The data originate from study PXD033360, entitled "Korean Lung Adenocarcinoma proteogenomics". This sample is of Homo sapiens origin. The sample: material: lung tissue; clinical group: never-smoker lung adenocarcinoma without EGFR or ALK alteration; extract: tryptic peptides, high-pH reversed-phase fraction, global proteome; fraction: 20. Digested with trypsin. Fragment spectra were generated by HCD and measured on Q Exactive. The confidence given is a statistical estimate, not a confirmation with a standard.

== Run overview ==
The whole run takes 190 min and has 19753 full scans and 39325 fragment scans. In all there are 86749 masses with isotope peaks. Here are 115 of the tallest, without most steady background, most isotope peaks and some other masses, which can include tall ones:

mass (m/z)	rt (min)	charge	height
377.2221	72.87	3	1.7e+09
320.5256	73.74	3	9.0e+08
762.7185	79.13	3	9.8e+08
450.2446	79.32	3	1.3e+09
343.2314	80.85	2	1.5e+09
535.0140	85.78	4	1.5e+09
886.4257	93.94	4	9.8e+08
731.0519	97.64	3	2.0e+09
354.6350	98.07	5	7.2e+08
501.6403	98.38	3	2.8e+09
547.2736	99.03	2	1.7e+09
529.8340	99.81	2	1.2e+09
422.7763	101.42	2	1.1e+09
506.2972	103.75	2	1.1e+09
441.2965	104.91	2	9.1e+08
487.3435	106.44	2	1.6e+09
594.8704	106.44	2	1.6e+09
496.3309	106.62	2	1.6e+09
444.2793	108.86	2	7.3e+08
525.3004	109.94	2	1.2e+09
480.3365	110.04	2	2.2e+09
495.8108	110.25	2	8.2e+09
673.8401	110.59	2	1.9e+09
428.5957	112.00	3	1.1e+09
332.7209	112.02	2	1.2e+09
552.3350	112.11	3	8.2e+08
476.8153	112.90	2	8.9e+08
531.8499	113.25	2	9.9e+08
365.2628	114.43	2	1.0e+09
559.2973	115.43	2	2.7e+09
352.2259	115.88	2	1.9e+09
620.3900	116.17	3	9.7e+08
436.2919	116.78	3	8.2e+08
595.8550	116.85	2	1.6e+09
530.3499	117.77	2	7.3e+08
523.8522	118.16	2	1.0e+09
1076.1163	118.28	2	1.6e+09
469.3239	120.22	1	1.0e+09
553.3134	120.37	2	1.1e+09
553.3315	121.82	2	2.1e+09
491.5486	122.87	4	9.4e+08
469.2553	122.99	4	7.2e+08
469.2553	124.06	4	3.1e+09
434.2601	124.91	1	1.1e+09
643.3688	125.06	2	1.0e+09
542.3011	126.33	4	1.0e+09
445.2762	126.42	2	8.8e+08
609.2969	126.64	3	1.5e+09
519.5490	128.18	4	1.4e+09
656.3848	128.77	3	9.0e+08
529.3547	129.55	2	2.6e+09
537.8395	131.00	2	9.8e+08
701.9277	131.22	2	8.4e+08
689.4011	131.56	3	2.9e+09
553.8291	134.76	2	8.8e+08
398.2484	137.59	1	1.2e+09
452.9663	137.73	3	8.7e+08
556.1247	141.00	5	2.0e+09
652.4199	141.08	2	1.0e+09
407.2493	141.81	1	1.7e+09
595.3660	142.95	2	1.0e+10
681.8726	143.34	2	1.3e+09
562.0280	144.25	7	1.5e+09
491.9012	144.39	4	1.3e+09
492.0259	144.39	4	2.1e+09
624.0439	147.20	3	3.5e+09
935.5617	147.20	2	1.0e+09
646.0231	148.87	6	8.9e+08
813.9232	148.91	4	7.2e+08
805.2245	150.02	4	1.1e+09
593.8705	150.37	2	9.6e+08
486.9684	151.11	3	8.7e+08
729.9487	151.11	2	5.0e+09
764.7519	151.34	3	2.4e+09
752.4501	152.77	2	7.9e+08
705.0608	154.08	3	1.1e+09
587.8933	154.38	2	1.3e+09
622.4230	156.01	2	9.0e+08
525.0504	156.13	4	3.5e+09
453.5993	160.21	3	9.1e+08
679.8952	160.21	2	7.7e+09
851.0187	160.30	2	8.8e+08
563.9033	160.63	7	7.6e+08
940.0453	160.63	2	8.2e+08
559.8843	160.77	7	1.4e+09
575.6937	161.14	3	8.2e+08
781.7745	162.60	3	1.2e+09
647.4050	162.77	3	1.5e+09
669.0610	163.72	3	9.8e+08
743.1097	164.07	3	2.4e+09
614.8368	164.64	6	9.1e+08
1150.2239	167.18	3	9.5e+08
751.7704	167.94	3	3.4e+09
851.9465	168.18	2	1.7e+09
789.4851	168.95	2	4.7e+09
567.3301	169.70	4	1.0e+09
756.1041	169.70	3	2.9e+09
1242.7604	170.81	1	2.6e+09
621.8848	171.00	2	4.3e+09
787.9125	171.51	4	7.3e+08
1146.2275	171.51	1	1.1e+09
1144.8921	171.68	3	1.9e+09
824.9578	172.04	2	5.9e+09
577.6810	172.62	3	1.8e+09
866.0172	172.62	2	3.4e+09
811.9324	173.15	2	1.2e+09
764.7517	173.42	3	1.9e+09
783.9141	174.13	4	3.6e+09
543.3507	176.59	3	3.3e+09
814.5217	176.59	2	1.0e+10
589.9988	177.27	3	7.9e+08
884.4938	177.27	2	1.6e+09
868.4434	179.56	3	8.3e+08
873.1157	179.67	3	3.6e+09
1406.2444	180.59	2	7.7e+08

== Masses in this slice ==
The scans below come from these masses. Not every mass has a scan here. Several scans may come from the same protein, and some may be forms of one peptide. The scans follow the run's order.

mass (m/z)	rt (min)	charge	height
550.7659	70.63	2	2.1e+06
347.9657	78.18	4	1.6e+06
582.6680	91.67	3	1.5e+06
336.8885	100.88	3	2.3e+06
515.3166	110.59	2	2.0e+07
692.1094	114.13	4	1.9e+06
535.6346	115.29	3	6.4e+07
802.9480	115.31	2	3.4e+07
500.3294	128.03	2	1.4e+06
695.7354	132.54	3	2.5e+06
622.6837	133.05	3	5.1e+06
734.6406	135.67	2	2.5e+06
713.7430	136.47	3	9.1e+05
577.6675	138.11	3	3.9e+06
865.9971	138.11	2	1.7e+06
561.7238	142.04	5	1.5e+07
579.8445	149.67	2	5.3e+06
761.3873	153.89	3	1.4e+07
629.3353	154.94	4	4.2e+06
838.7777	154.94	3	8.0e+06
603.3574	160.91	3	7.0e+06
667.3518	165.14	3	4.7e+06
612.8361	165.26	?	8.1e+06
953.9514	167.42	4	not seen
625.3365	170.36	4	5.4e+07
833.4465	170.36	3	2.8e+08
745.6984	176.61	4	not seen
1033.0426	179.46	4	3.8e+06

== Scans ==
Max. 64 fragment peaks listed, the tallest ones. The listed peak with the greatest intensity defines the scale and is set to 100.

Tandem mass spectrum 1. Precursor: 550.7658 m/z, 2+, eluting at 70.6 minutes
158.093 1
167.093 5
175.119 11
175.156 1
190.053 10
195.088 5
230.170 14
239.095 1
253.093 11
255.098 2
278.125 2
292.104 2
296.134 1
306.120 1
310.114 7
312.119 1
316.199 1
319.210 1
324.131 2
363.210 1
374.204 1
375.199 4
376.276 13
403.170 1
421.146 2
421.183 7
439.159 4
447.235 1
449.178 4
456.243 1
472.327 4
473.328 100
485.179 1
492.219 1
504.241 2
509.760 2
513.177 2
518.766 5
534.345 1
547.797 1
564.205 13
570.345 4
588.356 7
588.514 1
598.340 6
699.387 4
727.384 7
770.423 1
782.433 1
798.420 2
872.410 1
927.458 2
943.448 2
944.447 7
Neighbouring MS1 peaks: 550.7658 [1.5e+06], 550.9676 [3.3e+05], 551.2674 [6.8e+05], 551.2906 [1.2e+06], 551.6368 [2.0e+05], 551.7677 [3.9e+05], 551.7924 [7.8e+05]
Best match: (ac)-M(ox)EGHDPK(tmt) [very strong]
Source protein: a variant or close relative of Heterogeneous nuclear ribonucleoprotein A3 (HNRNPA3, P51991)
Identified fragments: 376.276 [y1 +K(tmt)] | 473.328 [y2 +P] | 588.356 [y3 +D] | 363.210 [y4^2 +H] | 782.433 [y5 +G] | 456.243 [y6^2 +E] | 190.053 [b1 +(ac)-M(ox)] | 513.177 [b4 +EGH] | 570.345 [y3-18] | 447.235 [y6-18^2] | 255.098 [b2-64] | 312.119 [b3-64] | 449.178 [b4-64] | 564.205 [b5-64] | 485.179 [a4] | 518.766 [p-64^2] | 167.093 [internal-GH-28] | 195.088 [internal-GH] | 253.093 [internal-HD] | 306.120 [internal-EGH-18] | 310.114 [internal-GHD] | 324.131 [internal-EGH] | 439.159 [internal-EGHD] | 230.170 [cleaved tag]

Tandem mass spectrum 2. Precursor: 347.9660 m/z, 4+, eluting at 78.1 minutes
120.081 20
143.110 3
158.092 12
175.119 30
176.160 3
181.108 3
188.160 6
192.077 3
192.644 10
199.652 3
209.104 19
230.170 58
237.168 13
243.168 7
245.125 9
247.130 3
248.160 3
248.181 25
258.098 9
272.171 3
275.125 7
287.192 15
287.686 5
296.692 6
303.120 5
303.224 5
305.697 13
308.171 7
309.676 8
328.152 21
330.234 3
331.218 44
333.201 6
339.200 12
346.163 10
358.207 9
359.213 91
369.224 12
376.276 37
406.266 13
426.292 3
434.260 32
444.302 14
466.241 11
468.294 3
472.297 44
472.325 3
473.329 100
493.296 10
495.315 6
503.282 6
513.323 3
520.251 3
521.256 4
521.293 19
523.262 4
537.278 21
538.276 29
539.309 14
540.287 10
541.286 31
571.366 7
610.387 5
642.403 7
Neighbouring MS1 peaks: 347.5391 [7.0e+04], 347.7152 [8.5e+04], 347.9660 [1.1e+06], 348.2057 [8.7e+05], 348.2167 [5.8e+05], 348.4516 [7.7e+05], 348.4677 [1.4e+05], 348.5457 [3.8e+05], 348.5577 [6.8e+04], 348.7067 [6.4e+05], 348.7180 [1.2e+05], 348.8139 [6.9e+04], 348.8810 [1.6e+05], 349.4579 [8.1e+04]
Best match: (tmt)-ELVAHHPK(tmt) [very strong]
Source protein: Innate immunity activator protein (INAVA, Q3KP66)
Identified fragments: 376.276 [y1 +K(tmt)] | 473.329 [y2 +P] | 237.168 [y2^2] | 610.387 [y3 +H] | 305.697 [y3^2] | 359.213 [b1 +(tmt)-E] | 472.297 [b2 +L] | 571.366 [b3 +V] | 642.403 [b4 +A] | 331.218 [a1] | 444.302 [a2] | 308.171 [internal-VAH] | 346.163 [internal-AHH] | 230.170 [cleaved tag]

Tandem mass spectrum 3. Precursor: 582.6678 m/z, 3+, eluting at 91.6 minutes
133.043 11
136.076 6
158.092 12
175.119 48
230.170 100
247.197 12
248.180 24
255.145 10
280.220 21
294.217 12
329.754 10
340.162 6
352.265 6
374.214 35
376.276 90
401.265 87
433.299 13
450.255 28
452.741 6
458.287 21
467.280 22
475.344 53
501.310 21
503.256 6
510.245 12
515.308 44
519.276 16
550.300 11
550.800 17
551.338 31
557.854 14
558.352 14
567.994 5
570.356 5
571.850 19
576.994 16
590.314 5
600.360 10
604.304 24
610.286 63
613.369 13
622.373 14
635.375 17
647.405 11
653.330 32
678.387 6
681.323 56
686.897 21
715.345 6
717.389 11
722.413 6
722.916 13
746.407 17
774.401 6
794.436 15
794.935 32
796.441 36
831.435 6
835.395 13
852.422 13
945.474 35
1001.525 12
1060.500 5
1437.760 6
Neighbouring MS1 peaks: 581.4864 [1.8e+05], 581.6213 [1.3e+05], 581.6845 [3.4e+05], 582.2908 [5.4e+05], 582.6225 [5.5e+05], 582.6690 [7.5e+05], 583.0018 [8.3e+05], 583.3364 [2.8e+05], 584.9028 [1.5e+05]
Best match: (tmt)-K(tmt)VDNNLTEAQR [very strong]
Source protein: ATP-binding cassette sub-family G member 1 (ABCG1, P45844)
Identified fragments: 175.119 [y1 +R] | 374.214 [y3 +AQ] | 503.256 [y4 +E] | 604.304 [y5 +T] | 717.389 [y6 +L] | 831.435 [y7 +N] | 945.474 [y8 +N] | 1060.500 [y9 +D] | 294.217 [b1^2 +(tmt)-K(tmt)] | 401.265 [b3^2 +VD] | 458.287 [b4^2 +N] | 515.308 [b5^2 +N] | 571.850 [b6^2 +L] | 622.373 [b7^2 +T] | 686.897 [b8^2 +E] | 722.413 [b9^2 +A] | 158.092 [y1-17] | 613.369 [b7-18^2] | 678.387 [b8-17^2] | 576.994 [p-17^3] | 230.170 [cleaved tag]

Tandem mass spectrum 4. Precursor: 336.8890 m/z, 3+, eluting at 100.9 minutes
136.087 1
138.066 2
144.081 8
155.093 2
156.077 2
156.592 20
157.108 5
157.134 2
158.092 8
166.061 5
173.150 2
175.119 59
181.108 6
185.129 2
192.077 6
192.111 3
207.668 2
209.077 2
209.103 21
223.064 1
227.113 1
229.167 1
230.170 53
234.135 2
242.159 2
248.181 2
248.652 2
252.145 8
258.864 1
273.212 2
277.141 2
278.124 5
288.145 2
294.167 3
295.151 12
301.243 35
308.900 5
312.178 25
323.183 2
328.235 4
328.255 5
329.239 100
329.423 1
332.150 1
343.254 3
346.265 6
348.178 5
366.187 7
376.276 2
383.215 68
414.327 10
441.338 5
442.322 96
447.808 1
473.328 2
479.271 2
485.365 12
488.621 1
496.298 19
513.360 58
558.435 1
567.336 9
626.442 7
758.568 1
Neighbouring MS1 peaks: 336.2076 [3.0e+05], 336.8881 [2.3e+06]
Best match: (tmt)-VIALAHR [very strong]
Source protein: Polyamine-transporting ATPase 13A3 (ATP13A3, Q9H7F0)
Identified fragments: 175.119 [y1 +R] | 312.178 [y2 +H] | 156.592 [y2^2] | 383.215 [y3 +A] | 192.111 [y3^2] | 496.298 [y4 +L] | 248.652 [y4^2] | 567.336 [y5 +A] | 329.239 [b1 +(tmt)-V] | 442.322 [b2 +I] | 513.360 [b3 +A] | 626.442 [b4 +L] | 157.108 [y1-18] | 158.092 [y1-17] | 294.167 [y2-18] | 295.151 [y2-17] | 366.187 [y3-17] | 479.271 [y4-17] | 301.243 [a1] | 414.327 [a2] | 485.365 [a3] | 157.134 [internal-IA-28] | 181.108 [internal-AH-28] | 185.129 [internal-IA] | 209.103 [internal-AH] | 230.170 [cleaved tag]

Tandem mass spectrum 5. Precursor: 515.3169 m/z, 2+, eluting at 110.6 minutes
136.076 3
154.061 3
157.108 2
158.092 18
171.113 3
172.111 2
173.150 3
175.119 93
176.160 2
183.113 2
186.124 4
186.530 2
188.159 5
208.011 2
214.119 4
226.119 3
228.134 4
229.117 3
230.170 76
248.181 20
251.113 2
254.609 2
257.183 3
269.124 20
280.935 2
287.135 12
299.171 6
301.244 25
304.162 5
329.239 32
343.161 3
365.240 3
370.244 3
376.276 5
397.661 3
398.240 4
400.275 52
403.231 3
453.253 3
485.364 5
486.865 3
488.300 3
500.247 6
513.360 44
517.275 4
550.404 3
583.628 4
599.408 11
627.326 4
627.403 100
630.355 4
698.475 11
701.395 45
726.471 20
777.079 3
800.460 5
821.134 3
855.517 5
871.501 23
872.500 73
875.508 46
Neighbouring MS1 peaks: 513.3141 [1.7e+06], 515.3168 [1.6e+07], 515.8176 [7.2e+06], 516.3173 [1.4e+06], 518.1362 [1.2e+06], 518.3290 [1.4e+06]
Best match: (tmt)-VALNVER [very strong]
Source protein: SPRY domain-containing protein 4 (SPRYD4, Q8WW59)
Identified fragments: 175.119 [y1 +R] | 304.162 [y2 +E] | 403.231 [y3 +V] | 517.275 [y4 +N] | 630.355 [y5 +L] | 701.395 [y6 +A] | 329.239 [b1 +(tmt)-V] | 400.275 [b2 +A] | 513.360 [b3 +L] | 627.403 [b4 +N] | 726.471 [b5 +V] | 855.517 [b6 +E] | 157.108 [y1-18] | 158.092 [y1-17] | 287.135 [y2-17] | 500.247 [y4-17] | 301.244 [a1] | 485.364 [a3] | 599.408 [a4] | 698.475 [a5] | 186.124 [internal-NV-28] | 214.119 [internal-NV] | 228.134 [internal-LN] | 229.117 [internal-VE] | 299.171 [internal-ALN] | 343.161 [internal-NVE] | 398.240 [internal-ALNV] | 230.170 [cleaved tag]

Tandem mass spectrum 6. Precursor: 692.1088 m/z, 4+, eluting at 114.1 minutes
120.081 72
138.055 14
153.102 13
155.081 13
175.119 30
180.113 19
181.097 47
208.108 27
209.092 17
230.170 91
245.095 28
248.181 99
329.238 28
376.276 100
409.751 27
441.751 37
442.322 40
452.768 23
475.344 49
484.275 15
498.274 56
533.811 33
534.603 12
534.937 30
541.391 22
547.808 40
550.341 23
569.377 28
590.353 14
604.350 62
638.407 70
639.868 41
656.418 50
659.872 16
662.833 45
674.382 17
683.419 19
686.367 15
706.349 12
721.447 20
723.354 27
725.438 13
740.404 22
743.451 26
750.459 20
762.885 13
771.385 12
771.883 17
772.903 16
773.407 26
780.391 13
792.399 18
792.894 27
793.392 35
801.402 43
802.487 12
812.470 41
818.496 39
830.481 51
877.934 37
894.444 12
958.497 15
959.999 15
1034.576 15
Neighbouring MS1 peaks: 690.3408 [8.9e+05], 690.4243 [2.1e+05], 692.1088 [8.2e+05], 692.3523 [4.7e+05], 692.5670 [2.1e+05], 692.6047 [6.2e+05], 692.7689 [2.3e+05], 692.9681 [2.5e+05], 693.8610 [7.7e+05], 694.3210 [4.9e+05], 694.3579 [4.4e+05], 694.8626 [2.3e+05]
Best match: (tmt)-RQAHLC(cam)VLASNC(cam)DEPM(ox)YVK(tmt) [strong]
Source protein: Small ribosomal subunit protein eS12 (RPS12, P25398)
Identified fragments: 376.276 [y1 +K(tmt)] | 475.344 [y2 +V] | 638.407 [y3 +Y] | 441.751 [y5^2 +PM(ox)] | 498.274 [b6^2] | 547.808 [b7^2 +V] | 604.350 [b8^2 +L] | 639.868 [b9^2 +A] | 740.404 [b11^2 +SN] | 877.934 [b13^2 +C(cam)D] | 721.447 [y4-64] | 818.496 [y5-64] | 409.751 [y5-64^2] | 674.382 [b10-18^2] | 230.170 [cleaved tag]

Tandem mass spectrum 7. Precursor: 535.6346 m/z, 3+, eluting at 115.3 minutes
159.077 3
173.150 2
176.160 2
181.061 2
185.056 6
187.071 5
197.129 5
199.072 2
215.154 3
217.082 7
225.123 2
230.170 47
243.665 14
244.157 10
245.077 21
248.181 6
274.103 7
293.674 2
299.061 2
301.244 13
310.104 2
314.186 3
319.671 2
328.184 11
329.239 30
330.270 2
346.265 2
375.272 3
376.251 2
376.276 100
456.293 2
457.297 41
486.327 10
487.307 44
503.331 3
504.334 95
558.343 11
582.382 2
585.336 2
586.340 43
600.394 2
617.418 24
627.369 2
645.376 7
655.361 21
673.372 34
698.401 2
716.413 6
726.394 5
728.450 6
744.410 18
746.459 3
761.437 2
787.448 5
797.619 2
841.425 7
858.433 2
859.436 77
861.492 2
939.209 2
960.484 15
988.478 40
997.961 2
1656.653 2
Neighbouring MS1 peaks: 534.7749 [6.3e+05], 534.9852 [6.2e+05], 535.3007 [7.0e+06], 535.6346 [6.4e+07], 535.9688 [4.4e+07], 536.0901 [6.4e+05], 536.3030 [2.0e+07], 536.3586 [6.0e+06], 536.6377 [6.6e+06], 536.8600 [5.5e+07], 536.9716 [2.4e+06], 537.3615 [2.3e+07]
Best match: (tmt)-VQESADELQK(tmt) [very strong]
Source protein: ADP-ribosylation factor 5 (ARF5, P84085)
Identified fragments: 376.276 [y1 +K(tmt)] | 504.334 [y2 +Q] | 617.418 [y3 +L] | 746.459 [y4 +E] | 861.492 [y5 +D] | 329.239 [b1 +(tmt)-V] | 457.297 [b2 +Q] | 586.340 [b3 +E] | 673.372 [b4 +S] | 744.410 [b5 +A] | 859.436 [b6 +D] | 988.478 [b7 +E] | 486.327 [y2-18] | 487.307 [y2-17] | 244.157 [y2-17^2] | 600.394 [y3-17] | 728.450 [y4-18] | 655.361 [b4-18] | 726.394 [b5-18] | 841.425 [b6-18] | 301.244 [a1] | 558.343 [a3] | 645.376 [a4] | 716.413 [a5] | 960.484 [a7] | 159.077 [internal-SA] | 187.071 [internal-AD] | 199.072 [internal-ES-18] | 217.082 [internal-ES] | 245.077 [internal-DE] | 274.103 [internal-SAD] | 230.170 [cleaved tag]

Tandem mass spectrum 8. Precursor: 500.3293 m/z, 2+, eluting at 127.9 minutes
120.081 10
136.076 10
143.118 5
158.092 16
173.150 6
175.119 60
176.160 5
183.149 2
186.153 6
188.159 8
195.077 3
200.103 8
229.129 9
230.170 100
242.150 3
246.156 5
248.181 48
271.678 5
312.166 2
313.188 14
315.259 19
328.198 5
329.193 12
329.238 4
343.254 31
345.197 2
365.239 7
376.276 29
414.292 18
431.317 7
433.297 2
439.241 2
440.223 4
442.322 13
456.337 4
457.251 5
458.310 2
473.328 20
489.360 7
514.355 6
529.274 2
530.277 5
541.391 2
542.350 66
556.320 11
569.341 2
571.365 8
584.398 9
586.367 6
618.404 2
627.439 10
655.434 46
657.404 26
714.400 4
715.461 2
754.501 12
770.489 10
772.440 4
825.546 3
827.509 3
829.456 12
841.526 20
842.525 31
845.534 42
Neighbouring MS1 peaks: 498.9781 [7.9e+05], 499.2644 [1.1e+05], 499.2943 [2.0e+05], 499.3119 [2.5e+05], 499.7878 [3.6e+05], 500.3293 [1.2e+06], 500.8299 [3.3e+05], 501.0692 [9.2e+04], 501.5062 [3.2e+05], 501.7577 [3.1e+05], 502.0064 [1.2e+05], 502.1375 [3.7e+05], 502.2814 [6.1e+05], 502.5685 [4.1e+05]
Best match: (tmt)-IAQLVAR [very strong]
Source protein: Tudor domain-containing protein 7 (TDRD7, Q8NHU6)
Identified fragments: 175.119 [y1 +R] | 246.156 [y2 +A] | 458.310 [y4 +LV] | 586.367 [y5 +Q] | 657.404 [y6 +A] | 343.254 [b1 +(tmt)-I] | 414.292 [b2 +A] | 542.350 [b3 +Q] | 655.434 [b4 +L] | 754.501 [b5 +V] | 825.546 [b6 +A] | 158.092 [y1-17] | 229.129 [y2-17] | 328.198 [y3-17] | 569.341 [y5-17] | 315.259 [a1] | 514.355 [a3] | 627.439 [a4] | 313.188 [internal-AQL] | 230.170 [cleaved tag]

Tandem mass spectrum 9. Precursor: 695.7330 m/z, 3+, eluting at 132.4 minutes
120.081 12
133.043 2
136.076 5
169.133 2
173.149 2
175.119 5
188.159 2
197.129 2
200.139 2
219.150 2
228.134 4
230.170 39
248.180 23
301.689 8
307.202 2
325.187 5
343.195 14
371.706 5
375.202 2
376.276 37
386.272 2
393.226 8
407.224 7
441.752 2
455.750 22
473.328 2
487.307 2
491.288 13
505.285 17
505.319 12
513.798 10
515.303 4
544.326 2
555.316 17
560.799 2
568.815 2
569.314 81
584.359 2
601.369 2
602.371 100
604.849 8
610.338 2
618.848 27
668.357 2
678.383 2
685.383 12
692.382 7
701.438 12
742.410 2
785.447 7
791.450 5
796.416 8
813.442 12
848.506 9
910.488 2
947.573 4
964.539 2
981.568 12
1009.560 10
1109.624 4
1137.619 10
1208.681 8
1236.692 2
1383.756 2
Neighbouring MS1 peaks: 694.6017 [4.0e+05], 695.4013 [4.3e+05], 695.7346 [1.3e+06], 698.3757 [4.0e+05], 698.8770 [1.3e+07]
Best match: (tmt)-RSPDGAPVQVFVPEK(tmt) selected as M+1 [very strong]
Source protein: Innate immunity activator protein (INAVA, Q3KP66)
Identified fragments: 376.276 [y1 +K(tmt)] | 505.319 [y2 +E] | 602.371 [y3 +P] | 301.689 [y3^2] | 701.438 [y4 +V] | 848.506 [y5 +F] | 947.573 [y6 +V] | 386.272 [b1 +(tmt)-R] | 685.383 [b4 +SPD] | 343.195 [b4^2] | 742.410 [b5 +G] | 371.706 [b5^2] | 813.442 [b6 +A] | 407.224 [b6^2] | 910.488 [b7 +P] | 455.750 [b7^2] | 1009.560 [b8 +V] | 505.285 [b8^2] | 1137.619 [b9 +Q] | 569.314 [b9^2] | 1236.692 [b10 +V] | 618.848 [b10^2] | 1383.756 [b11 +F] | 692.382 [b11^2] | 487.307 [y2-18] | 584.359 [y3-18] | 668.357 [b4-17] | 796.416 [b6-17] | 560.799 [b9-17^2] | 610.338 [b10-17^2] | 785.447 [a6] | 981.568 [a8] | 1109.624 [a9] | 169.133 [internal-PV-28] | 197.129 [internal-PV] | 200.139 [internal-VQ-28] | 228.134 [internal-VQ] | 325.187 [internal-PVQ] | 375.202 [internal-QVF] | 120.081 [F immonium] | 230.170 [cleaved tag]

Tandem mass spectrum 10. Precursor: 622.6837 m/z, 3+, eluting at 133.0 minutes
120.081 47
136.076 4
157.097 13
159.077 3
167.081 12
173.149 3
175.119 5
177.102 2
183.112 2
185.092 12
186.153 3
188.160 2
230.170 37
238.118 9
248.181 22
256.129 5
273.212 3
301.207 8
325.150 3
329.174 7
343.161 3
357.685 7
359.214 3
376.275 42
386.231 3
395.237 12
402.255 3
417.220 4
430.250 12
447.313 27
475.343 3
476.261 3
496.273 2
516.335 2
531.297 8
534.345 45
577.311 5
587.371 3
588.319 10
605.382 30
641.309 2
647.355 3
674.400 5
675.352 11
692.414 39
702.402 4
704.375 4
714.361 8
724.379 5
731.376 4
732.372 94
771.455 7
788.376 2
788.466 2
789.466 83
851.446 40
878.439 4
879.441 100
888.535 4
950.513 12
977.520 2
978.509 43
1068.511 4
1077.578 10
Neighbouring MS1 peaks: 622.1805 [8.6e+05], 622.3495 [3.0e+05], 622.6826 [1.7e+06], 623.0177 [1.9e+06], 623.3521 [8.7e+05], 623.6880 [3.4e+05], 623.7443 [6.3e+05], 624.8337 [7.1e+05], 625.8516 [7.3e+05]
Best match: (tmt)-AETGSGFVVPSASAK(tmt) [very strong]
Source protein: 2,4-dienoyl-CoA reductase [(3E)-enoyl-CoA-producing], mitochondrial (DECR1, Q16698)
Identified fragments: 376.275 [y1 +K(tmt)] | 447.313 [y2 +A] | 534.345 [y3 +S] | 605.382 [y4 +A] | 692.414 [y5 +S] | 789.466 [y6 +P] | 395.237 [y6^2] | 888.535 [y7 +V] | 301.207 [b1 +(tmt)-A] | 430.250 [b2 +E] | 531.297 [b3 +T] | 588.319 [b4 +G] | 675.352 [b5 +S] | 732.372 [b6 +G] | 879.441 [b7 +F] | 978.509 [b8 +V] | 1077.578 [b9 +V] | 516.335 [y3-18] | 587.371 [y4-18] | 674.400 [y5-18] | 771.455 [y6-18] | 386.231 [y6-18^2] | 714.361 [b6-18] | 273.212 [a1] | 402.255 [a2] | 647.355 [a5] | 704.375 [a6] | 851.446 [a7] | 950.513 [a8] | 157.097 [internal-PS-28] | 159.077 [internal-TG] | 167.081 [internal-PS-18] | 185.092 [internal-PS] | 238.118 [internal-PSA-18] | 256.129 [internal-PSA] | 343.161 [internal-PSAS] | 120.081 [F immonium] | 230.170 [cleaved tag]

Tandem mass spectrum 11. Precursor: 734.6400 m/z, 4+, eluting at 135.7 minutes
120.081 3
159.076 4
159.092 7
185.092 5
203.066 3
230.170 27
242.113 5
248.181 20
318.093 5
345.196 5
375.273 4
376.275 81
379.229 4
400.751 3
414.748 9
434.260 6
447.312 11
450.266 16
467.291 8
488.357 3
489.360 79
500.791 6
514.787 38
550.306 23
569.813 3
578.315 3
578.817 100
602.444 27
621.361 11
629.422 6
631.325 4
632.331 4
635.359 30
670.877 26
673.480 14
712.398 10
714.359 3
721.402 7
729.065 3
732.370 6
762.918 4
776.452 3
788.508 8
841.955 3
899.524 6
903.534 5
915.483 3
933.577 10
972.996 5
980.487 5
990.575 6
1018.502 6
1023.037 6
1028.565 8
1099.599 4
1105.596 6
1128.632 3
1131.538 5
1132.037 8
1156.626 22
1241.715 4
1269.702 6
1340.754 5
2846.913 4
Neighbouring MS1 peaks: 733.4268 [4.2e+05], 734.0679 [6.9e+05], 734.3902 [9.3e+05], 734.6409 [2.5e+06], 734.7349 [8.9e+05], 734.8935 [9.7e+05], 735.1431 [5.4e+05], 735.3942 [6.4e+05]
Best match: (tmt)-RAAAASAAEAGIATTGTEDSDDALLK(tmt) selected as M+1 [very strong]
Source protein: 26S proteasome non-ATPase regulatory subunit 4 (PSMD4, P55036)
Identified fragments: 376.275 [y1 +K(tmt)] | 489.360 [y2 +L] | 602.444 [y3 +L] | 673.480 [y4 +A] | 788.508 [y5 +D] | 903.534 [y6 +D] | 990.575 [y7 +S] | 1105.596 [y8 +D] | 379.229 [b6^2] | 414.748 [b7^2 +A] | 899.524 [b8 +A] | 450.266 [b8^2] | 1028.565 [b9 +E] | 514.787 [b9^2] | 1099.599 [b10 +A] | 550.306 [b10^2] | 1156.626 [b11 +G] | 578.817 [b11^2] | 1269.702 [b12 +I] | 635.359 [b12^2] | 1340.754 [b13 +A] | 670.877 [b13^2] | 721.402 [b14^2 +T] | 915.483 [b18^2] | 972.996 [b19^2 +D] | 1131.538 [b22^2 +SDD] | 569.813 [b11-18^2] | 712.398 [b14-18^2] | 762.918 [b15-18^2] | 841.955 [b17-18^2] | 1128.632 [a11] | 1241.715 [a12] | 159.076 [internal-AS] | 203.066 [internal-DS] | 318.093 [internal-DSD] | 230.170 [cleaved tag] | 1132.037 [b22^2 iso1]

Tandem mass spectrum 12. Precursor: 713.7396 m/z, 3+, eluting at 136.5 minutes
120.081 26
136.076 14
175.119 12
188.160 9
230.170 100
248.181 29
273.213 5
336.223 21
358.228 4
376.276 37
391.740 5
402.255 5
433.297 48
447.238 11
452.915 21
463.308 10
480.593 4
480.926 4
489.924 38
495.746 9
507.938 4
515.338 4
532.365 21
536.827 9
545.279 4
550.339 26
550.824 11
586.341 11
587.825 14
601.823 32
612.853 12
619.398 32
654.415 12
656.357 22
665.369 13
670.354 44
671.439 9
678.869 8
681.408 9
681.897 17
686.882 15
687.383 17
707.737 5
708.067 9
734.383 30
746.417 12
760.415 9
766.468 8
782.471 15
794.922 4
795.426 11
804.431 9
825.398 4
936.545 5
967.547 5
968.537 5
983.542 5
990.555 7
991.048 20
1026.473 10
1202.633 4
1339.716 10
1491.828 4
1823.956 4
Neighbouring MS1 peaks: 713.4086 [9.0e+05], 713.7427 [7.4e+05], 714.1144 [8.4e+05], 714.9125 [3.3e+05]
Best match: (tmt)-ATLRQPGFASNFSVGK(tmt) selected as M+1 [very strong]
Source protein: Tudor domain-containing protein 7 (TDRD7, Q8NHU6)
Identified fragments: 376.276 [y1 +K(tmt)] | 433.297 [y2 +G] | 532.365 [y3 +V] | 619.398 [y4 +S] | 766.468 [y5 +F] | 967.547 [y7 +SN] | 1339.716 [y11] | 402.255 [b2 +(tmt)-AT] | 515.338 [b3 +L] | 671.439 [b4 +R] | 336.223 [b4^2] | 550.824 [b8^2] | 586.341 [b9^2 +A] | 686.882 [b11^2 +SN] | 760.415 [b12^2 +F] | 654.415 [b4-17] | 782.471 [b5-17] | 391.740 [b5-17^2] | 936.545 [b7-17] | 794.922 [b13-18^2] | 273.213 [a1] | 707.737 [p-17^3] | 120.081 [F immonium] | 230.170 [cleaved tag] | 687.383 [b11^2 iso1] | 708.067 [p-17^3 iso1] | 795.426 [b13-18^2 iso1]

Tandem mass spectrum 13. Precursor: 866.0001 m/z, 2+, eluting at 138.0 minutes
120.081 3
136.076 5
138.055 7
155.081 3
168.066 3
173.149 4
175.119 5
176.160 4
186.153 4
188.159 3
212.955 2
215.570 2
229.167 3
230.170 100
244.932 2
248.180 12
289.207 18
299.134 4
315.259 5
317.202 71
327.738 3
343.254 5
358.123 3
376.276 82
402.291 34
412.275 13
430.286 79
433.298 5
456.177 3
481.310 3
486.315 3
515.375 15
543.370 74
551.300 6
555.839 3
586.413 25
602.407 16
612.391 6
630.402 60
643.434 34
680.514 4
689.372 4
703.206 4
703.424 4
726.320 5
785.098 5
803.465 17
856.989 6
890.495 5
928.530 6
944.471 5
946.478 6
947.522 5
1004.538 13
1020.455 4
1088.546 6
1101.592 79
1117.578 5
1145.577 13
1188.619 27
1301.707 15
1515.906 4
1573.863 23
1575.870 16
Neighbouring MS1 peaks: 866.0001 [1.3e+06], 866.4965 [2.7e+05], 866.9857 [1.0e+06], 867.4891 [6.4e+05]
Best match: (tmt)-SILSPGGSC(cam)GPIK(tmt) [very strong]
Source protein: General transcription factor II-I (GTF2I, P78347)
Identified fragments: 376.276 [y1 +K(tmt)] | 586.413 [y3 +PI] | 643.434 [y4 +G] | 803.465 [y5 +C(cam)] | 890.495 [y6 +S] | 947.522 [y7 +G] | 1004.538 [y8 +G] | 1101.592 [y9 +P] | 551.300 [y9^2] | 1188.619 [y10 +S] | 1301.707 [y11 +L] | 317.202 [b1 +(tmt)-S] | 430.286 [b2 +I] | 543.370 [b3 +L] | 630.402 [b4 +S] | 928.530 [b8] | 1145.577 [b10 +C(cam)G] | 412.275 [b2-18] | 612.391 [b4-18] | 289.207 [a1] | 402.291 [a2] | 515.375 [a3] | 602.407 [a4] | 856.989 [p-18^2] | 155.081 [internal-PG] | 299.134 [internal-SPGG] | 230.170 [cleaved tag]

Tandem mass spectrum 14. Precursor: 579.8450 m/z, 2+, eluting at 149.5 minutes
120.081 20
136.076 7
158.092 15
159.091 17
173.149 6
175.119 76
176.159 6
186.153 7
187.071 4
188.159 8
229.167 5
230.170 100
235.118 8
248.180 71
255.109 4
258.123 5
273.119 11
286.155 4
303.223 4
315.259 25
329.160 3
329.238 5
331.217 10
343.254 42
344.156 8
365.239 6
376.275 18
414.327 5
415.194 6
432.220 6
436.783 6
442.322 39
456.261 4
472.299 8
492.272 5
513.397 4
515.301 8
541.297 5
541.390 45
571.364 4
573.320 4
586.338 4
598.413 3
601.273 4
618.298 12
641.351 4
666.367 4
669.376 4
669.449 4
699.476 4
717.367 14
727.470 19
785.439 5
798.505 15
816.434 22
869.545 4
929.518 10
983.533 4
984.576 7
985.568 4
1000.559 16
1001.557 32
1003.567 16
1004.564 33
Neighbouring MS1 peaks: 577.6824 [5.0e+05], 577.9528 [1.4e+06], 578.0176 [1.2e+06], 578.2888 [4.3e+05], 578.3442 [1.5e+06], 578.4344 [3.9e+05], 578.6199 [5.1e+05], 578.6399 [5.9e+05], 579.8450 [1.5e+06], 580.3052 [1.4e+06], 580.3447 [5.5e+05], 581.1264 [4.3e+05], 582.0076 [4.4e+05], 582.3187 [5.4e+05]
Best match: (tmt)-LVVWAADR [very strong]
Source protein: Methylcrotonoyl-CoA carboxylase subunit alpha, mitochondrial (MCCC1, Q96RQ3)
Identified fragments: 175.119 [y1 +R] | 432.220 [y4 +AAD] | 618.298 [y5 +W] | 717.367 [y6 +V] | 816.434 [y7 +V] | 343.254 [b1 +(tmt)-L] | 442.322 [b2 +V] | 541.390 [b3 +V] | 727.470 [b4 +W] | 798.505 [b5 +A] | 869.545 [b6 +A] | 984.576 [b7 +D] | 158.092 [y1-17] | 273.119 [y2-17] | 344.156 [y3-17] | 415.194 [y4-17] | 601.273 [y5-17] | 315.259 [a1] | 414.327 [a2] | 513.397 [a3] | 699.476 [a4] | 187.071 [internal-AD] | 258.123 [internal-WA] | 286.155 [internal-VW] | 329.160 [internal-WAA] | 456.261 [internal-VVWA] | 159.091 [W immonium] | 230.170 [cleaved tag]

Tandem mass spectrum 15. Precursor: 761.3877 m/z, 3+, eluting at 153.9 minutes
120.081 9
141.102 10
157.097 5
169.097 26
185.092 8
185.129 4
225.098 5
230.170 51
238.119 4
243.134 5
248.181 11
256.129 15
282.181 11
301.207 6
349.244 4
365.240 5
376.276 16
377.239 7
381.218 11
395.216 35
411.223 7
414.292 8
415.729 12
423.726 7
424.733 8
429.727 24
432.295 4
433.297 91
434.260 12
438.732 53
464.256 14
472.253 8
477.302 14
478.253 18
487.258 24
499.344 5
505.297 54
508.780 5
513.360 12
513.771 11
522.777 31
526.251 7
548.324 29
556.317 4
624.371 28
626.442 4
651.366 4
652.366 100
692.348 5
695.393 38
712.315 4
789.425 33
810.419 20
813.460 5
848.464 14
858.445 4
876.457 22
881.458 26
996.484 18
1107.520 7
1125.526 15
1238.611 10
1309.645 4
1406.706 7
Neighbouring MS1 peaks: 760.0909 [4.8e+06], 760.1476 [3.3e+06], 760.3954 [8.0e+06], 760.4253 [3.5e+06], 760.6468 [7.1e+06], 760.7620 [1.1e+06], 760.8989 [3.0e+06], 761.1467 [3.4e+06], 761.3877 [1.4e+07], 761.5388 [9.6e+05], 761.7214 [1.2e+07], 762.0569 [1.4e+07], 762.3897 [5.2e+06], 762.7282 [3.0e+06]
Best match: (tmt)-FGAFHSPALEDADFDGK(tmt) [very strong]
Source protein: EH domain-containing protein 2 (EHD2, Q9NZN4)
Identified fragments: 376.276 [y1 +K(tmt)] | 433.297 [y2 +G] | 548.324 [y3 +D] | 695.393 [y4 +F] | 810.419 [y5 +D] | 881.458 [y6 +A] | 996.484 [y7 +D] | 1125.526 [y8 +E] | 1238.611 [y9 +L] | 1309.645 [y10 +A] | 1406.706 [y11 +P] | 377.239 [b1 +(tmt)-F] | 434.260 [b2 +G] | 505.297 [b3 +A] | 652.366 [b4 +F] | 789.425 [b5 +H] | 395.216 [b5^2] | 876.457 [b6 +S] | 438.732 [b6^2] | 487.258 [b7^2 +P] | 522.777 [b8^2 +A] | 1107.520 [y8-18] | 858.445 [b6-18] | 429.727 [b6-18^2] | 478.253 [b7-18^2] | 513.771 [b8-18^2] | 692.348 [b11-18^2] | 349.244 [a1] | 477.302 [a3] | 624.371 [a4] | 848.464 [a6] | 141.102 [internal-PA-28] | 157.097 [internal-SP-28] | 169.097 [internal-PA] | 185.092 [internal-SP] | 185.129 [internal-AL] | 225.098 [internal-HS] | 238.119 [internal-SPA-18] | 243.134 [internal-LE] | 256.129 [internal-SPA] | 282.181 [internal-PAL] | 411.223 [internal-PALE] | 526.251 [internal-PALED] | 120.081 [F immonium] | 230.170 [cleaved tag]

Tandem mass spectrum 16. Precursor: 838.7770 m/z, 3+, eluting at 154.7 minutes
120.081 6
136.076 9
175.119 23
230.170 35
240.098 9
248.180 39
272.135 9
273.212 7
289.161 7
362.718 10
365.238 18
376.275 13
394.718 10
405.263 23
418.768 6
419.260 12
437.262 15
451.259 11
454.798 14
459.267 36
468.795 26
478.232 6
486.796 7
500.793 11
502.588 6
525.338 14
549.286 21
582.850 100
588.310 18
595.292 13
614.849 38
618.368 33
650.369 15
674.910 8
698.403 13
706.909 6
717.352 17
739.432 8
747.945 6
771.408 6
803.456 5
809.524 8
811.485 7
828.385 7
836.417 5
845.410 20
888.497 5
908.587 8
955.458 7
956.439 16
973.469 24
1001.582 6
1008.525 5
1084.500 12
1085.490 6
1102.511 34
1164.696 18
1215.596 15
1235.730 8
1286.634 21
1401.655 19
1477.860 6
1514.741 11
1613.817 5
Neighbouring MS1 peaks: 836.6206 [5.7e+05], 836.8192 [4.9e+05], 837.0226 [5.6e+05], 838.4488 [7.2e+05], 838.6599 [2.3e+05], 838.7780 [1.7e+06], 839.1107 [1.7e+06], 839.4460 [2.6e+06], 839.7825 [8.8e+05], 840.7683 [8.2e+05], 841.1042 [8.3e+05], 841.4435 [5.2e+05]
Best match: (tmt)-RTPM(ox)GIVLDALEQQEEGINR [very strong]
Source protein: PRA1 family protein 3 (ARL6IP5, O75915)
Identified fragments: 175.119 [y1 +R] | 289.161 [y2 +N] | 459.267 [y4 +GI] | 588.310 [y5 +E] | 717.352 [y6 +E] | 845.410 [y7 +Q] | 973.469 [y8 +Q] | 1102.511 [y9 +E] | 1215.596 [y10 +L] | 1286.634 [y11 +A] | 1401.655 [y12 +D] | 1514.741 [y13 +L] | 1613.817 [y14 +V] | 394.718 [b5^2] | 451.259 [b6^2 +I] | 500.793 [b7^2 +V] | 614.849 [b9^2 +LD] | 650.369 [b10^2 +A] | 706.909 [b11^2 +L] | 272.135 [y2-17] | 828.385 [y7-17] | 955.458 [y8-18] | 956.439 [y8-17] | 478.232 [y8-18^2] | 1084.500 [y9-18] | 1085.490 [y9-17] | 771.408 [b5-17] | 1164.696 [b9-64] | 1235.730 [b10-64] | 698.403 [b11-17^2] | 1477.860 [b12-64] | 230.170 [cleaved tag]

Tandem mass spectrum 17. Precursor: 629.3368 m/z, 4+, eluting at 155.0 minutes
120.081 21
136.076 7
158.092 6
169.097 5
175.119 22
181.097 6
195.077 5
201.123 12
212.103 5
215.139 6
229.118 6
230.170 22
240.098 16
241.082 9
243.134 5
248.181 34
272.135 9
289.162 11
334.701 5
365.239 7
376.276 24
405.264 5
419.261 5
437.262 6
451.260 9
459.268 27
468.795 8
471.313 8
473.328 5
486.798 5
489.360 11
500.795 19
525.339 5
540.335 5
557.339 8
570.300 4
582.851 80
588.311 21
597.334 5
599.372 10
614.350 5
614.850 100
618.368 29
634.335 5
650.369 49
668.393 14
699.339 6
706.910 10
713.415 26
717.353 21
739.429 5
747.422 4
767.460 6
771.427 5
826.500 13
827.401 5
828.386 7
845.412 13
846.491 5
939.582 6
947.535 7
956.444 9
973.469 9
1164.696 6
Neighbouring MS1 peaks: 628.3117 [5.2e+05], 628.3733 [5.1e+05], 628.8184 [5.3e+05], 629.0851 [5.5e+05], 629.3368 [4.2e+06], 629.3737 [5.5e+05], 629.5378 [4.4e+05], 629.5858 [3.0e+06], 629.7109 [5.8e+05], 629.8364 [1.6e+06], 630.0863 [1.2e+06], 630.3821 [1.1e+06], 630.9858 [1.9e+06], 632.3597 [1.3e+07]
Same neutral mass as scan 16, at another charge and at about the same time. Shared peaks include that scan's b11^2, y1, y2, y4, y5, y6, y7 and y8.
Best match: (tmt)-RTPM(ox)GIVLDALEQQEEGINR [very strong]
Source protein: PRA1 family protein 3 (ARL6IP5, O75915)
Identified fragments: 175.119 [y1 +R] | 289.162 [y2 +N] | 459.268 [y4 +GI] | 588.311 [y5 +E] | 717.353 [y6 +E] | 845.412 [y7 +Q] | 973.469 [y8 +Q] | 451.260 [b6^2] | 500.795 [b7^2 +V] | 557.339 [b8^2 +L] | 614.850 [b9^2 +D] | 650.369 [b10^2 +A] | 706.910 [b11^2 +L] | 771.427 [b12^2 +E] | 158.092 [y1-17] | 272.135 [y2-17] | 570.300 [y5-18] | 699.339 [y6-18] | 827.401 [y7-18] | 828.386 [y7-17] | 956.444 [y8-17] | 1164.696 [b9-64] | 201.123 [internal-LD-28] | 215.139 [internal-LE-28] | 229.118 [internal-LD] | 243.134 [internal-LE] | 230.170 [cleaved tag]

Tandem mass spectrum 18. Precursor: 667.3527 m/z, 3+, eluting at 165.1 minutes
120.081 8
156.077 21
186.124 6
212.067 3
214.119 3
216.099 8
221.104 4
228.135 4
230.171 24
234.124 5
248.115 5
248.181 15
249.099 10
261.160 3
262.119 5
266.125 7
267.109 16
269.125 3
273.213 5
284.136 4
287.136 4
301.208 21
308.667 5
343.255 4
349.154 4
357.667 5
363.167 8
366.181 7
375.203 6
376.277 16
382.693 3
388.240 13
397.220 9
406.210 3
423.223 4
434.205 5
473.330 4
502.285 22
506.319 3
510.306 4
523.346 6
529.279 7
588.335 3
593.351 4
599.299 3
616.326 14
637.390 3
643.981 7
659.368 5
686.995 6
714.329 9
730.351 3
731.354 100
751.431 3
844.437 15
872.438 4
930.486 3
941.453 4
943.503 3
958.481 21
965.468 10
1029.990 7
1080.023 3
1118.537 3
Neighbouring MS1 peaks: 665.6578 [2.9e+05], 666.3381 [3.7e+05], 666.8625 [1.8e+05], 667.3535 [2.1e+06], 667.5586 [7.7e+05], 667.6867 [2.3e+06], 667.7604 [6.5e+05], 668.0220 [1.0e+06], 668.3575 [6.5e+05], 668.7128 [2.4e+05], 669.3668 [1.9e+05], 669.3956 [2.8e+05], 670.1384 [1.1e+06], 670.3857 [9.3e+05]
Best match: (tmt)-ASNNDLNVATNFLLQH [very strong]
Source protein: Ubiquitin-associated domain-containing protein 2 (UBAC2, Q8NBM4)
Identified fragments: 156.077 [y1 +H] | 284.136 [y2 +Q] | 397.220 [y3 +L] | 510.306 [y4 +L] | 943.503 [y8] | 301.208 [b1 +(tmt)-A] | 388.240 [b2 +S] | 502.285 [b3 +N] | 616.326 [b4 +N] | 731.354 [b5 +D] | 844.437 [b6 +L] | 958.481 [b7 +N] | 266.125 [y2-18] | 267.109 [y2-17] | 599.299 [b4-17] | 714.329 [b5-17] | 941.453 [b7-17] | 273.213 [a1] | 588.335 [a4] | 930.486 [a7] | 186.124 [internal-NV-28] | 214.119 [internal-NV] | 216.099 [internal-TN] | 228.135 [internal-LN] | 234.124 [internal-NF-28] | 261.160 [internal-FL] | 262.119 [internal-NF] | 269.125 [internal-ATN-18] | 287.136 [internal-ATN] | 363.167 [internal-TNF] | 375.203 [internal-NFL] | 434.205 [internal-ATNF] | 120.081 [F immonium] | 230.171 [cleaved tag]

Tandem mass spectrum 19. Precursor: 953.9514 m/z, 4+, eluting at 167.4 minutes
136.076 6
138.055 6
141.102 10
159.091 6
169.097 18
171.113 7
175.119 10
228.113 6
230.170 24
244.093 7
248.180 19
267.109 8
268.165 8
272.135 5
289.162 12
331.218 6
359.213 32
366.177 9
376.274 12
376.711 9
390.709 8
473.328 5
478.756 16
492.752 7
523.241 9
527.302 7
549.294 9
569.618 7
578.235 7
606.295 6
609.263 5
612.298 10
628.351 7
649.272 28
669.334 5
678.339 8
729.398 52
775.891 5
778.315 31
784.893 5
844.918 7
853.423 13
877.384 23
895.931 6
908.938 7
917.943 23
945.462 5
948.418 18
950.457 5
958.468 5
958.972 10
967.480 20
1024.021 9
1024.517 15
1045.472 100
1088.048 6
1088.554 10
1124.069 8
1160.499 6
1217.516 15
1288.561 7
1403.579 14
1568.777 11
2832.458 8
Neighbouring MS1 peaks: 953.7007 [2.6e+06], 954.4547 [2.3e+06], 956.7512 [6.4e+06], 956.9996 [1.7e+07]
Best match: (tmt)-EPATM(ox)SWLEENVHEVLQAVDAGDPAVEAC(cam)ENR selected as M+1 [strong]
Source protein: Ribosome quality control complex subunit TCF25 (TCF25, Q9BQ70)
Identified fragments: 175.119 [y1 +R] | 289.162 [y2 +N] | 578.235 [y4 +C(cam)E] | 649.272 [y5 +A] | 778.315 [y6 +E] | 877.384 [y7 +V] | 948.418 [y8 +A] | 1045.472 [y9 +P] | 523.241 [y9^2] | 1160.499 [y10 +D] | 1217.516 [y11 +G] | 609.263 [y11^2] | 1288.561 [y12 +A] | 1403.579 [y13 +D] | 359.213 [b1 +(tmt)-E] | 527.302 [b3 +PA] | 628.351 [b4 +T] | 272.135 [y2-17] | 1568.777 [b12-64] | 331.218 [a1] | 141.102 [internal-PA-28] | 169.097 [internal-PA] | 171.113 [internal-AV] | 244.093 [internal-EN] | 267.109 [internal-HE] | 268.165 [internal-PAV] | 366.177 [internal-VHE] | 159.091 [W immonium] | 230.170 [cleaved tag]

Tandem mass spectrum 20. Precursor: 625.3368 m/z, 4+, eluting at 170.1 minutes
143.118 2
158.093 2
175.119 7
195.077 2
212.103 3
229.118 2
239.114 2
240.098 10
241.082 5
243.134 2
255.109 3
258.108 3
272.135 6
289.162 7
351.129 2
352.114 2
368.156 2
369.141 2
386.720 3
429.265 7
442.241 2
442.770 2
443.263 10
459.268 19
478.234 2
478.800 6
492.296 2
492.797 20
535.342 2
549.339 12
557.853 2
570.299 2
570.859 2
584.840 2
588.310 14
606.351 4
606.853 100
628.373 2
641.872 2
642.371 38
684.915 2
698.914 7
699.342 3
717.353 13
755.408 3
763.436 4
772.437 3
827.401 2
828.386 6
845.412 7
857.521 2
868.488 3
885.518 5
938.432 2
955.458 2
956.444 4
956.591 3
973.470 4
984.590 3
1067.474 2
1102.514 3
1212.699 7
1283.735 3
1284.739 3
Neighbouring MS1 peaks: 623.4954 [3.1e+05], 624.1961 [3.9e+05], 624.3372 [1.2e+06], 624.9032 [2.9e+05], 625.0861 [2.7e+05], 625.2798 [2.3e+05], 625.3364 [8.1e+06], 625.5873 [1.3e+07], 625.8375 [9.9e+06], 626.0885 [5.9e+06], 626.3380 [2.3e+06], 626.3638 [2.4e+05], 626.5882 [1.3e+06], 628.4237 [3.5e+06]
Against scan 16, this peptide measures about 15.99 Da lighter. Shared peaks include scan 16's y1, y2, y4, y5, y6, y7, y8 and y9. Shifted by that mass, divided by the ion's charge: scan 16's b5^2 to 386.720, b6^2 to 443.263, b7^2 to 492.797, b9^2 to 606.853, b10^2 to 642.371.
Best match: (tmt)-RTPMGIVLDALEQQEEGINR [very strong]
Source protein: PRA1 family protein 3 (ARL6IP5, O75915)
Identified fragments: 175.119 [y1 +R] | 289.162 [y2 +N] | 459.268 [y4 +GI] | 588.310 [y5 +E] | 717.353 [y6 +E] | 845.412 [y7 +Q] | 973.470 [y8 +Q] | 1102.514 [y9 +E] | 772.437 [b5] | 386.720 [b5^2] | 885.518 [b6 +I] | 443.263 [b6^2] | 984.590 [b7 +V] | 492.797 [b7^2] | 549.339 [b8^2 +L] | 1212.699 [b9 +D] | 606.853 [b9^2] | 1283.735 [b10 +A] | 642.371 [b10^2] | 698.914 [b11^2 +L] | 763.436 [b12^2 +E] | 158.093 [y1-17] | 272.135 [y2-17] | 442.241 [y4-17] | 570.299 [y5-18] | 699.342 [y6-18] | 827.401 [y7-18] | 828.386 [y7-17] | 955.458 [y8-18] | 956.444 [y8-17] | 478.234 [y8-18^2] | 755.408 [b5-17] | 868.488 [b6-17] | 857.521 [a6] | 956.591 [a7] | 229.118 [internal-LD] | 240.098 [internal-EQ-18] | 243.134 [internal-LE] | 258.108 [internal-EQ] | 1284.739 [b10 iso1]

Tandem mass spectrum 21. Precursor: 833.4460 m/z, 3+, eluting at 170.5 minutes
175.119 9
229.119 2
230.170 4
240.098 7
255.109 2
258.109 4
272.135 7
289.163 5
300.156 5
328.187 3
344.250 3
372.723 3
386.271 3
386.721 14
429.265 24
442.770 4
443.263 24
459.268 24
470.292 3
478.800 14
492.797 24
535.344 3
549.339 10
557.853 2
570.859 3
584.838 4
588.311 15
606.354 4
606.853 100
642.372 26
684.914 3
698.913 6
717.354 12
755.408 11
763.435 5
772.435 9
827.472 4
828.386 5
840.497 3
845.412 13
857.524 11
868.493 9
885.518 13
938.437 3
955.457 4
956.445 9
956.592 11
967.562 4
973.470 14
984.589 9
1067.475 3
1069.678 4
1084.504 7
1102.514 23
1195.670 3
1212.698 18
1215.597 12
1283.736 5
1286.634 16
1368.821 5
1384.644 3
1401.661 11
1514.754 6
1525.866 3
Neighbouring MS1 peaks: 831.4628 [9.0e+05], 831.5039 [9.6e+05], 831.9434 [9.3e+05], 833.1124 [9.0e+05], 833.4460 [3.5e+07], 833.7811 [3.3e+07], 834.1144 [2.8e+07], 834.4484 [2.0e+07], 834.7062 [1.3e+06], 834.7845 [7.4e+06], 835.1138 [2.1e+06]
Same neutral mass as scan 20, in a different charge state and at about the same time. Shared peaks include scan 20's y1, y2, y4, y5, y6, y7, y8 and y9.
Best match: (tmt)-RTPMGIVLDALEQQEEGINR [very strong]
Source protein: PRA1 family protein 3 (ARL6IP5, O75915)
Identified fragments: 175.119 [y1 +R] | 289.163 [y2 +N] | 459.268 [y4 +GI] | 588.311 [y5 +E] | 717.354 [y6 +E] | 845.412 [y7 +Q] | 973.470 [y8 +Q] | 1102.514 [y9 +E] | 1215.597 [y10 +L] | 1286.634 [y11 +A] | 1401.661 [y12 +D] | 1514.754 [y13 +L] | 386.271 [b1 +(tmt)-R] | 772.435 [b5] | 386.721 [b5^2] | 885.518 [b6 +I] | 443.263 [b6^2] | 984.589 [b7 +V] | 492.797 [b7^2] | 549.339 [b8^2 +L] | 1212.698 [b9 +D] | 606.853 [b9^2] | 1283.736 [b10 +A] | 642.372 [b10^2] | 698.913 [b11^2 +L] | 1525.866 [b12 +E] | 763.435 [b12^2] | 827.472 [b13^2 +Q] | 272.135 [y2-17] | 828.386 [y7-17] | 955.457 [y8-18] | 956.445 [y8-17] | 1084.504 [y9-18] | 1384.644 [y12-17] | 470.292 [b2-17] | 755.408 [b5-17] | 868.493 [b6-17] | 967.562 [b7-17] | 1195.670 [b9-17] | 857.524 [a6] | 956.592 [a7] | 229.119 [internal-LD] | 240.098 [internal-EQ-18] | 258.109 [internal-EQ] | 300.156 [internal-LDA] | 328.187 [internal-VLD] | 230.170 [cleaved tag]

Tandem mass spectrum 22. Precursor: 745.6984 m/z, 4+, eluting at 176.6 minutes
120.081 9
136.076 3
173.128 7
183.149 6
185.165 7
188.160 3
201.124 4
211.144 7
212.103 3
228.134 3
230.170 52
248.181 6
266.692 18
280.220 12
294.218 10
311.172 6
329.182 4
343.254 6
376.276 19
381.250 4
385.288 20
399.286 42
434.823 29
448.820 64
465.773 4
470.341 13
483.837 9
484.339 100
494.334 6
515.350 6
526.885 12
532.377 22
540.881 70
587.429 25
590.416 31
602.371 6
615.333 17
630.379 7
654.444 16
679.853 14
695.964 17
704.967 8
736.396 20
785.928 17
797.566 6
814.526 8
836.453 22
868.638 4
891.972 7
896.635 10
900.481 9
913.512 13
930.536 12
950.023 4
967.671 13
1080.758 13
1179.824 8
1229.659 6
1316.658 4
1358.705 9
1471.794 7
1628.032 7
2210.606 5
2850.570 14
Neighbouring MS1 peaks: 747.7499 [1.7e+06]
Best match: (tmt)-K(tmt)PLVALVQTVIENANPWDRK(tmt) selected as M+1 [very strong]
Source protein: Tudor domain-containing protein 7 (TDRD7, Q8NHU6)
Identified fragments: 376.276 [y1 +K(tmt)] | 532.377 [y2 +R] | 266.692 [y2^2] | 930.536 [y5 +PWD] | 465.773 [y5^2] | 1229.659 [y8 +NAN] | 615.333 [y8^2] | 1358.705 [y9 +E] | 679.853 [y9^2] | 1471.794 [y10 +I] | 736.396 [y10^2] | 785.928 [y11^2 +V] | 836.453 [y12^2 +T] | 900.481 [y13^2 +Q] | 950.023 [y14^2 +V] | 587.429 [b1 +(tmt)-K(tmt)] | 294.218 [b1^2] | 797.566 [b3 +PL] | 399.286 [b3^2] | 896.635 [b4 +V] | 448.820 [b4^2] | 967.671 [b5 +A] | 484.339 [b5^2] | 1080.758 [b6 +L] | 540.881 [b6^2] | 1179.824 [b7 +V] | 590.416 [b7^2] | 654.444 [b8^2 +Q] | 704.967 [b9^2 +T] | 515.350 [y2-17] | 630.379 [y3-17] | 913.512 [y5-17] | 891.972 [y13-17^2] | 695.964 [b9-18^2] | 868.638 [a4] | 173.128 [internal-TV-28] | 183.149 [internal-PL-28] | 201.124 [internal-TV] | 211.144 [internal-PL] | 212.103 [internal-NP] | 228.134 [internal-VQ] | 311.172 [internal-VQT-18] | 329.182 [internal-VQT] | 381.250 [internal-PLVA] | 494.334 [internal-PLVAL] | 230.170 [cleaved tag]

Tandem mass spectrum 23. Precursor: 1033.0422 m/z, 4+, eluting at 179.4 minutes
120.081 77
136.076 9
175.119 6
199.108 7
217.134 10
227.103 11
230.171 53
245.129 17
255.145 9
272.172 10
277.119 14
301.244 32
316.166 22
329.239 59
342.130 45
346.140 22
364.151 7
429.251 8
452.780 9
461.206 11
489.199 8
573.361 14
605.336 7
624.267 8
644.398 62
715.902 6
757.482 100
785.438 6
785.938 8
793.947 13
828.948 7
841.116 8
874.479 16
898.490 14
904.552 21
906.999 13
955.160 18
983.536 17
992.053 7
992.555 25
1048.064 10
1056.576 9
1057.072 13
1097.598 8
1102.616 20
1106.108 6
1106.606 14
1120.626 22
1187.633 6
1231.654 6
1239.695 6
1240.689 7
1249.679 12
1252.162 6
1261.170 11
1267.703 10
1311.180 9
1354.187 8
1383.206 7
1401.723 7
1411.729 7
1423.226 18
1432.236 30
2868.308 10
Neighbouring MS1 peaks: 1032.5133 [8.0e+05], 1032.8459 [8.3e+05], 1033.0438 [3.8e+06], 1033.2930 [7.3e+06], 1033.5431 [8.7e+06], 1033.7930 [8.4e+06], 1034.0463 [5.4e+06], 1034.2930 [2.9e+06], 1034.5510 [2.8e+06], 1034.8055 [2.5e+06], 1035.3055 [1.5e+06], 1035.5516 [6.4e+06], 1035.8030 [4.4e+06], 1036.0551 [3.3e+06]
Best match: (tmt)-VPFALFESFPEDFYVEGLPEGVPFRRPSTFGIPR [very strong]
Source protein: General transcription factor II-I (GTF2I, P78347)
Identified fragments: 175.119 [y1 +R] | 272.172 [y2 +P] | 874.479 [y8] | 715.902 [y12^2] | 793.947 [y14^2 +GV] | 906.999 [y16^2 +PE] | 992.053 [y18^2 +GL] | 1056.576 [y19^2 +E] | 1106.108 [y20^2 +V] | 1187.633 [y21^2 +Y] | 1261.170 [y22^2 +F] | 841.116 [y22^3] | 1383.206 [y24^2 +ED] | 329.239 [b1 +(tmt)-V] | 573.361 [b3 +PF] | 644.398 [b4 +A] | 757.482 [b5 +L] | 904.552 [b6 +F] | 1120.626 [b8 +ES] | 1267.703 [b9 +F] | 255.145 [y2-17] | 785.438 [y14-17^2] | 898.490 [y16-17^2] | 983.536 [y18-17^2] | 1048.064 [y19-17^2] | 1097.598 [y20-17^2] | 1252.162 [y22-18^2] | 1423.226 [y25-17^2] | 1102.616 [b8-18] | 1249.679 [b9-18] | 301.244 [a1] | 1239.695 [a9] | 199.108 [internal-PE-28] | 217.134 [internal-PF-28] | 227.103 [internal-PE] | 245.129 [internal-PF] | 277.119 [internal-FE] | 316.166 [internal-PFA] | 342.130 [internal-PED] | 346.140 [internal-FES-18] | 364.151 [internal-FES] | 429.251 [internal-PFAL] | 461.206 [internal-ESFP] | 489.199 [internal-FPED] | 120.081 [F immonium] | 136.076 [Y immonium] | 230.171 [cleaved tag] | 785.938 [y14-17^2 iso1] | 1057.072 [y19^2 iso1] | 1106.606 [y20^2 iso1] | 1240.689 [a9 iso1]

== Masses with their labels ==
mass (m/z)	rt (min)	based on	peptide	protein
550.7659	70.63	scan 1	(ac)-M(ox)EGHDPK(tmt)	a variant or close relative of HNRNPA3
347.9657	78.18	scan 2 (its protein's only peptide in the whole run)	(tmt)-ELVAHHPK(tmt)	INAVA (rests on one peptide)
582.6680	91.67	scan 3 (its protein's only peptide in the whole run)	(tmt)-K(tmt)VDNNLTEAQR	ABCG1 (rests on one peptide)
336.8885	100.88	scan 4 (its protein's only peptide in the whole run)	(tmt)-VIALAHR	ATP13A3 (rests on one peptide)
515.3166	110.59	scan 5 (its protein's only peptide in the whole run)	(tmt)-VALNVER	SPRYD4 (rests on one peptide)
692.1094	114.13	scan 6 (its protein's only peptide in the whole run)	(tmt)-RQAHLC(cam)VLASNC(cam)DEPM(ox)YVK(tmt)	RPS12 (rests on one peptide)
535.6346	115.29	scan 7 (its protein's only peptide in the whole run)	(tmt)-VQESADELQK(tmt)	ARF5 (rests on one peptide)
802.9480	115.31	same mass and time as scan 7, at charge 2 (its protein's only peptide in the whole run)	(tmt)-VQESADELQK(tmt)	ARF5 (rests on one peptide)
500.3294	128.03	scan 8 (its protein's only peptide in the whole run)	(tmt)-IAQLVAR	TDRD7 (rests on one peptide)
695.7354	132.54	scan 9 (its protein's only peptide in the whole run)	(tmt)-RSPDGAPVQVFVPEK(tmt) selected as M+1	INAVA (rests on one peptide)
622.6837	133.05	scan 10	(tmt)-AETGSGFVVPSASAK(tmt)	DECR1
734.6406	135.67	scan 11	(tmt)-RAAAASAAEAGIATTGTEDSDDALLK(tmt) selected as M+1	PSMD4
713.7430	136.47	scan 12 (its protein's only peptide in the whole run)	(tmt)-ATLRQPGFASNFSVGK(tmt) selected as M+1	TDRD7 (rests on one peptide)
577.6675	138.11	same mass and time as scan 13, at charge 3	(tmt)-SILSPGGSC(cam)GPIK(tmt)	GTF2I
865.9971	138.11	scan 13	(tmt)-SILSPGGSC(cam)GPIK(tmt)	GTF2I
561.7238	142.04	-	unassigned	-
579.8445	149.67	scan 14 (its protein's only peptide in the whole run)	(tmt)-LVVWAADR	MCCC1 (rests on one peptide)
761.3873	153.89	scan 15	(tmt)-FGAFHSPALEDADFDGK(tmt)	EHD2
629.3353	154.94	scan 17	(tmt)-RTPM(ox)GIVLDALEQQEEGINR	ARL6IP5
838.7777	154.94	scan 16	(tmt)-RTPM(ox)GIVLDALEQQEEGINR	ARL6IP5
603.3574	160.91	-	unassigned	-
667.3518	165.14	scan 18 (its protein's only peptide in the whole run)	(tmt)-ASNNDLNVATNFLLQH	UBAC2 (rests on one peptide)
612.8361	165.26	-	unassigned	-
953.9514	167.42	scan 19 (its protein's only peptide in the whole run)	(tmt)-EPATM(ox)SWLEENVHEVLQAVDAGDPAVEAC(cam)ENR selected as M+1	TCF25 (rests on one peptide)
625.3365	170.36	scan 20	(tmt)-RTPMGIVLDALEQQEEGINR	ARL6IP5
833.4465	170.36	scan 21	(tmt)-RTPMGIVLDALEQQEEGINR	ARL6IP5
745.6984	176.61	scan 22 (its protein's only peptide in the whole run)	(tmt)-K(tmt)PLVALVQTVIENANPWDRK(tmt) selected as M+1	TDRD7 (rests on one peptide)
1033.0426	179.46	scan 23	(tmt)-VPFALFESFPEDFYVEGLPEGVPFRRPSTFGIPR	GTF2I

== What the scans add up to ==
- Scans 2 and 9: 2 peptides of Innate immunity activator protein (INAVA, Q3KP66). These scans cover residues 502-509 and 642-656 of its 663 residues.
- Scans 8, 12 and 22: 3 peptides of Tudor domain-containing protein 7 (TDRD7, Q8NHU6). These scans cover residues 83-89, 121-136 and 1047-1066 of its 1098 residues.
- Scans 13 and 23: 2 peptides of General transcription factor II-I (GTF2I, P78347). These scans cover residues 207-219 and 757-790 of its 998 residues.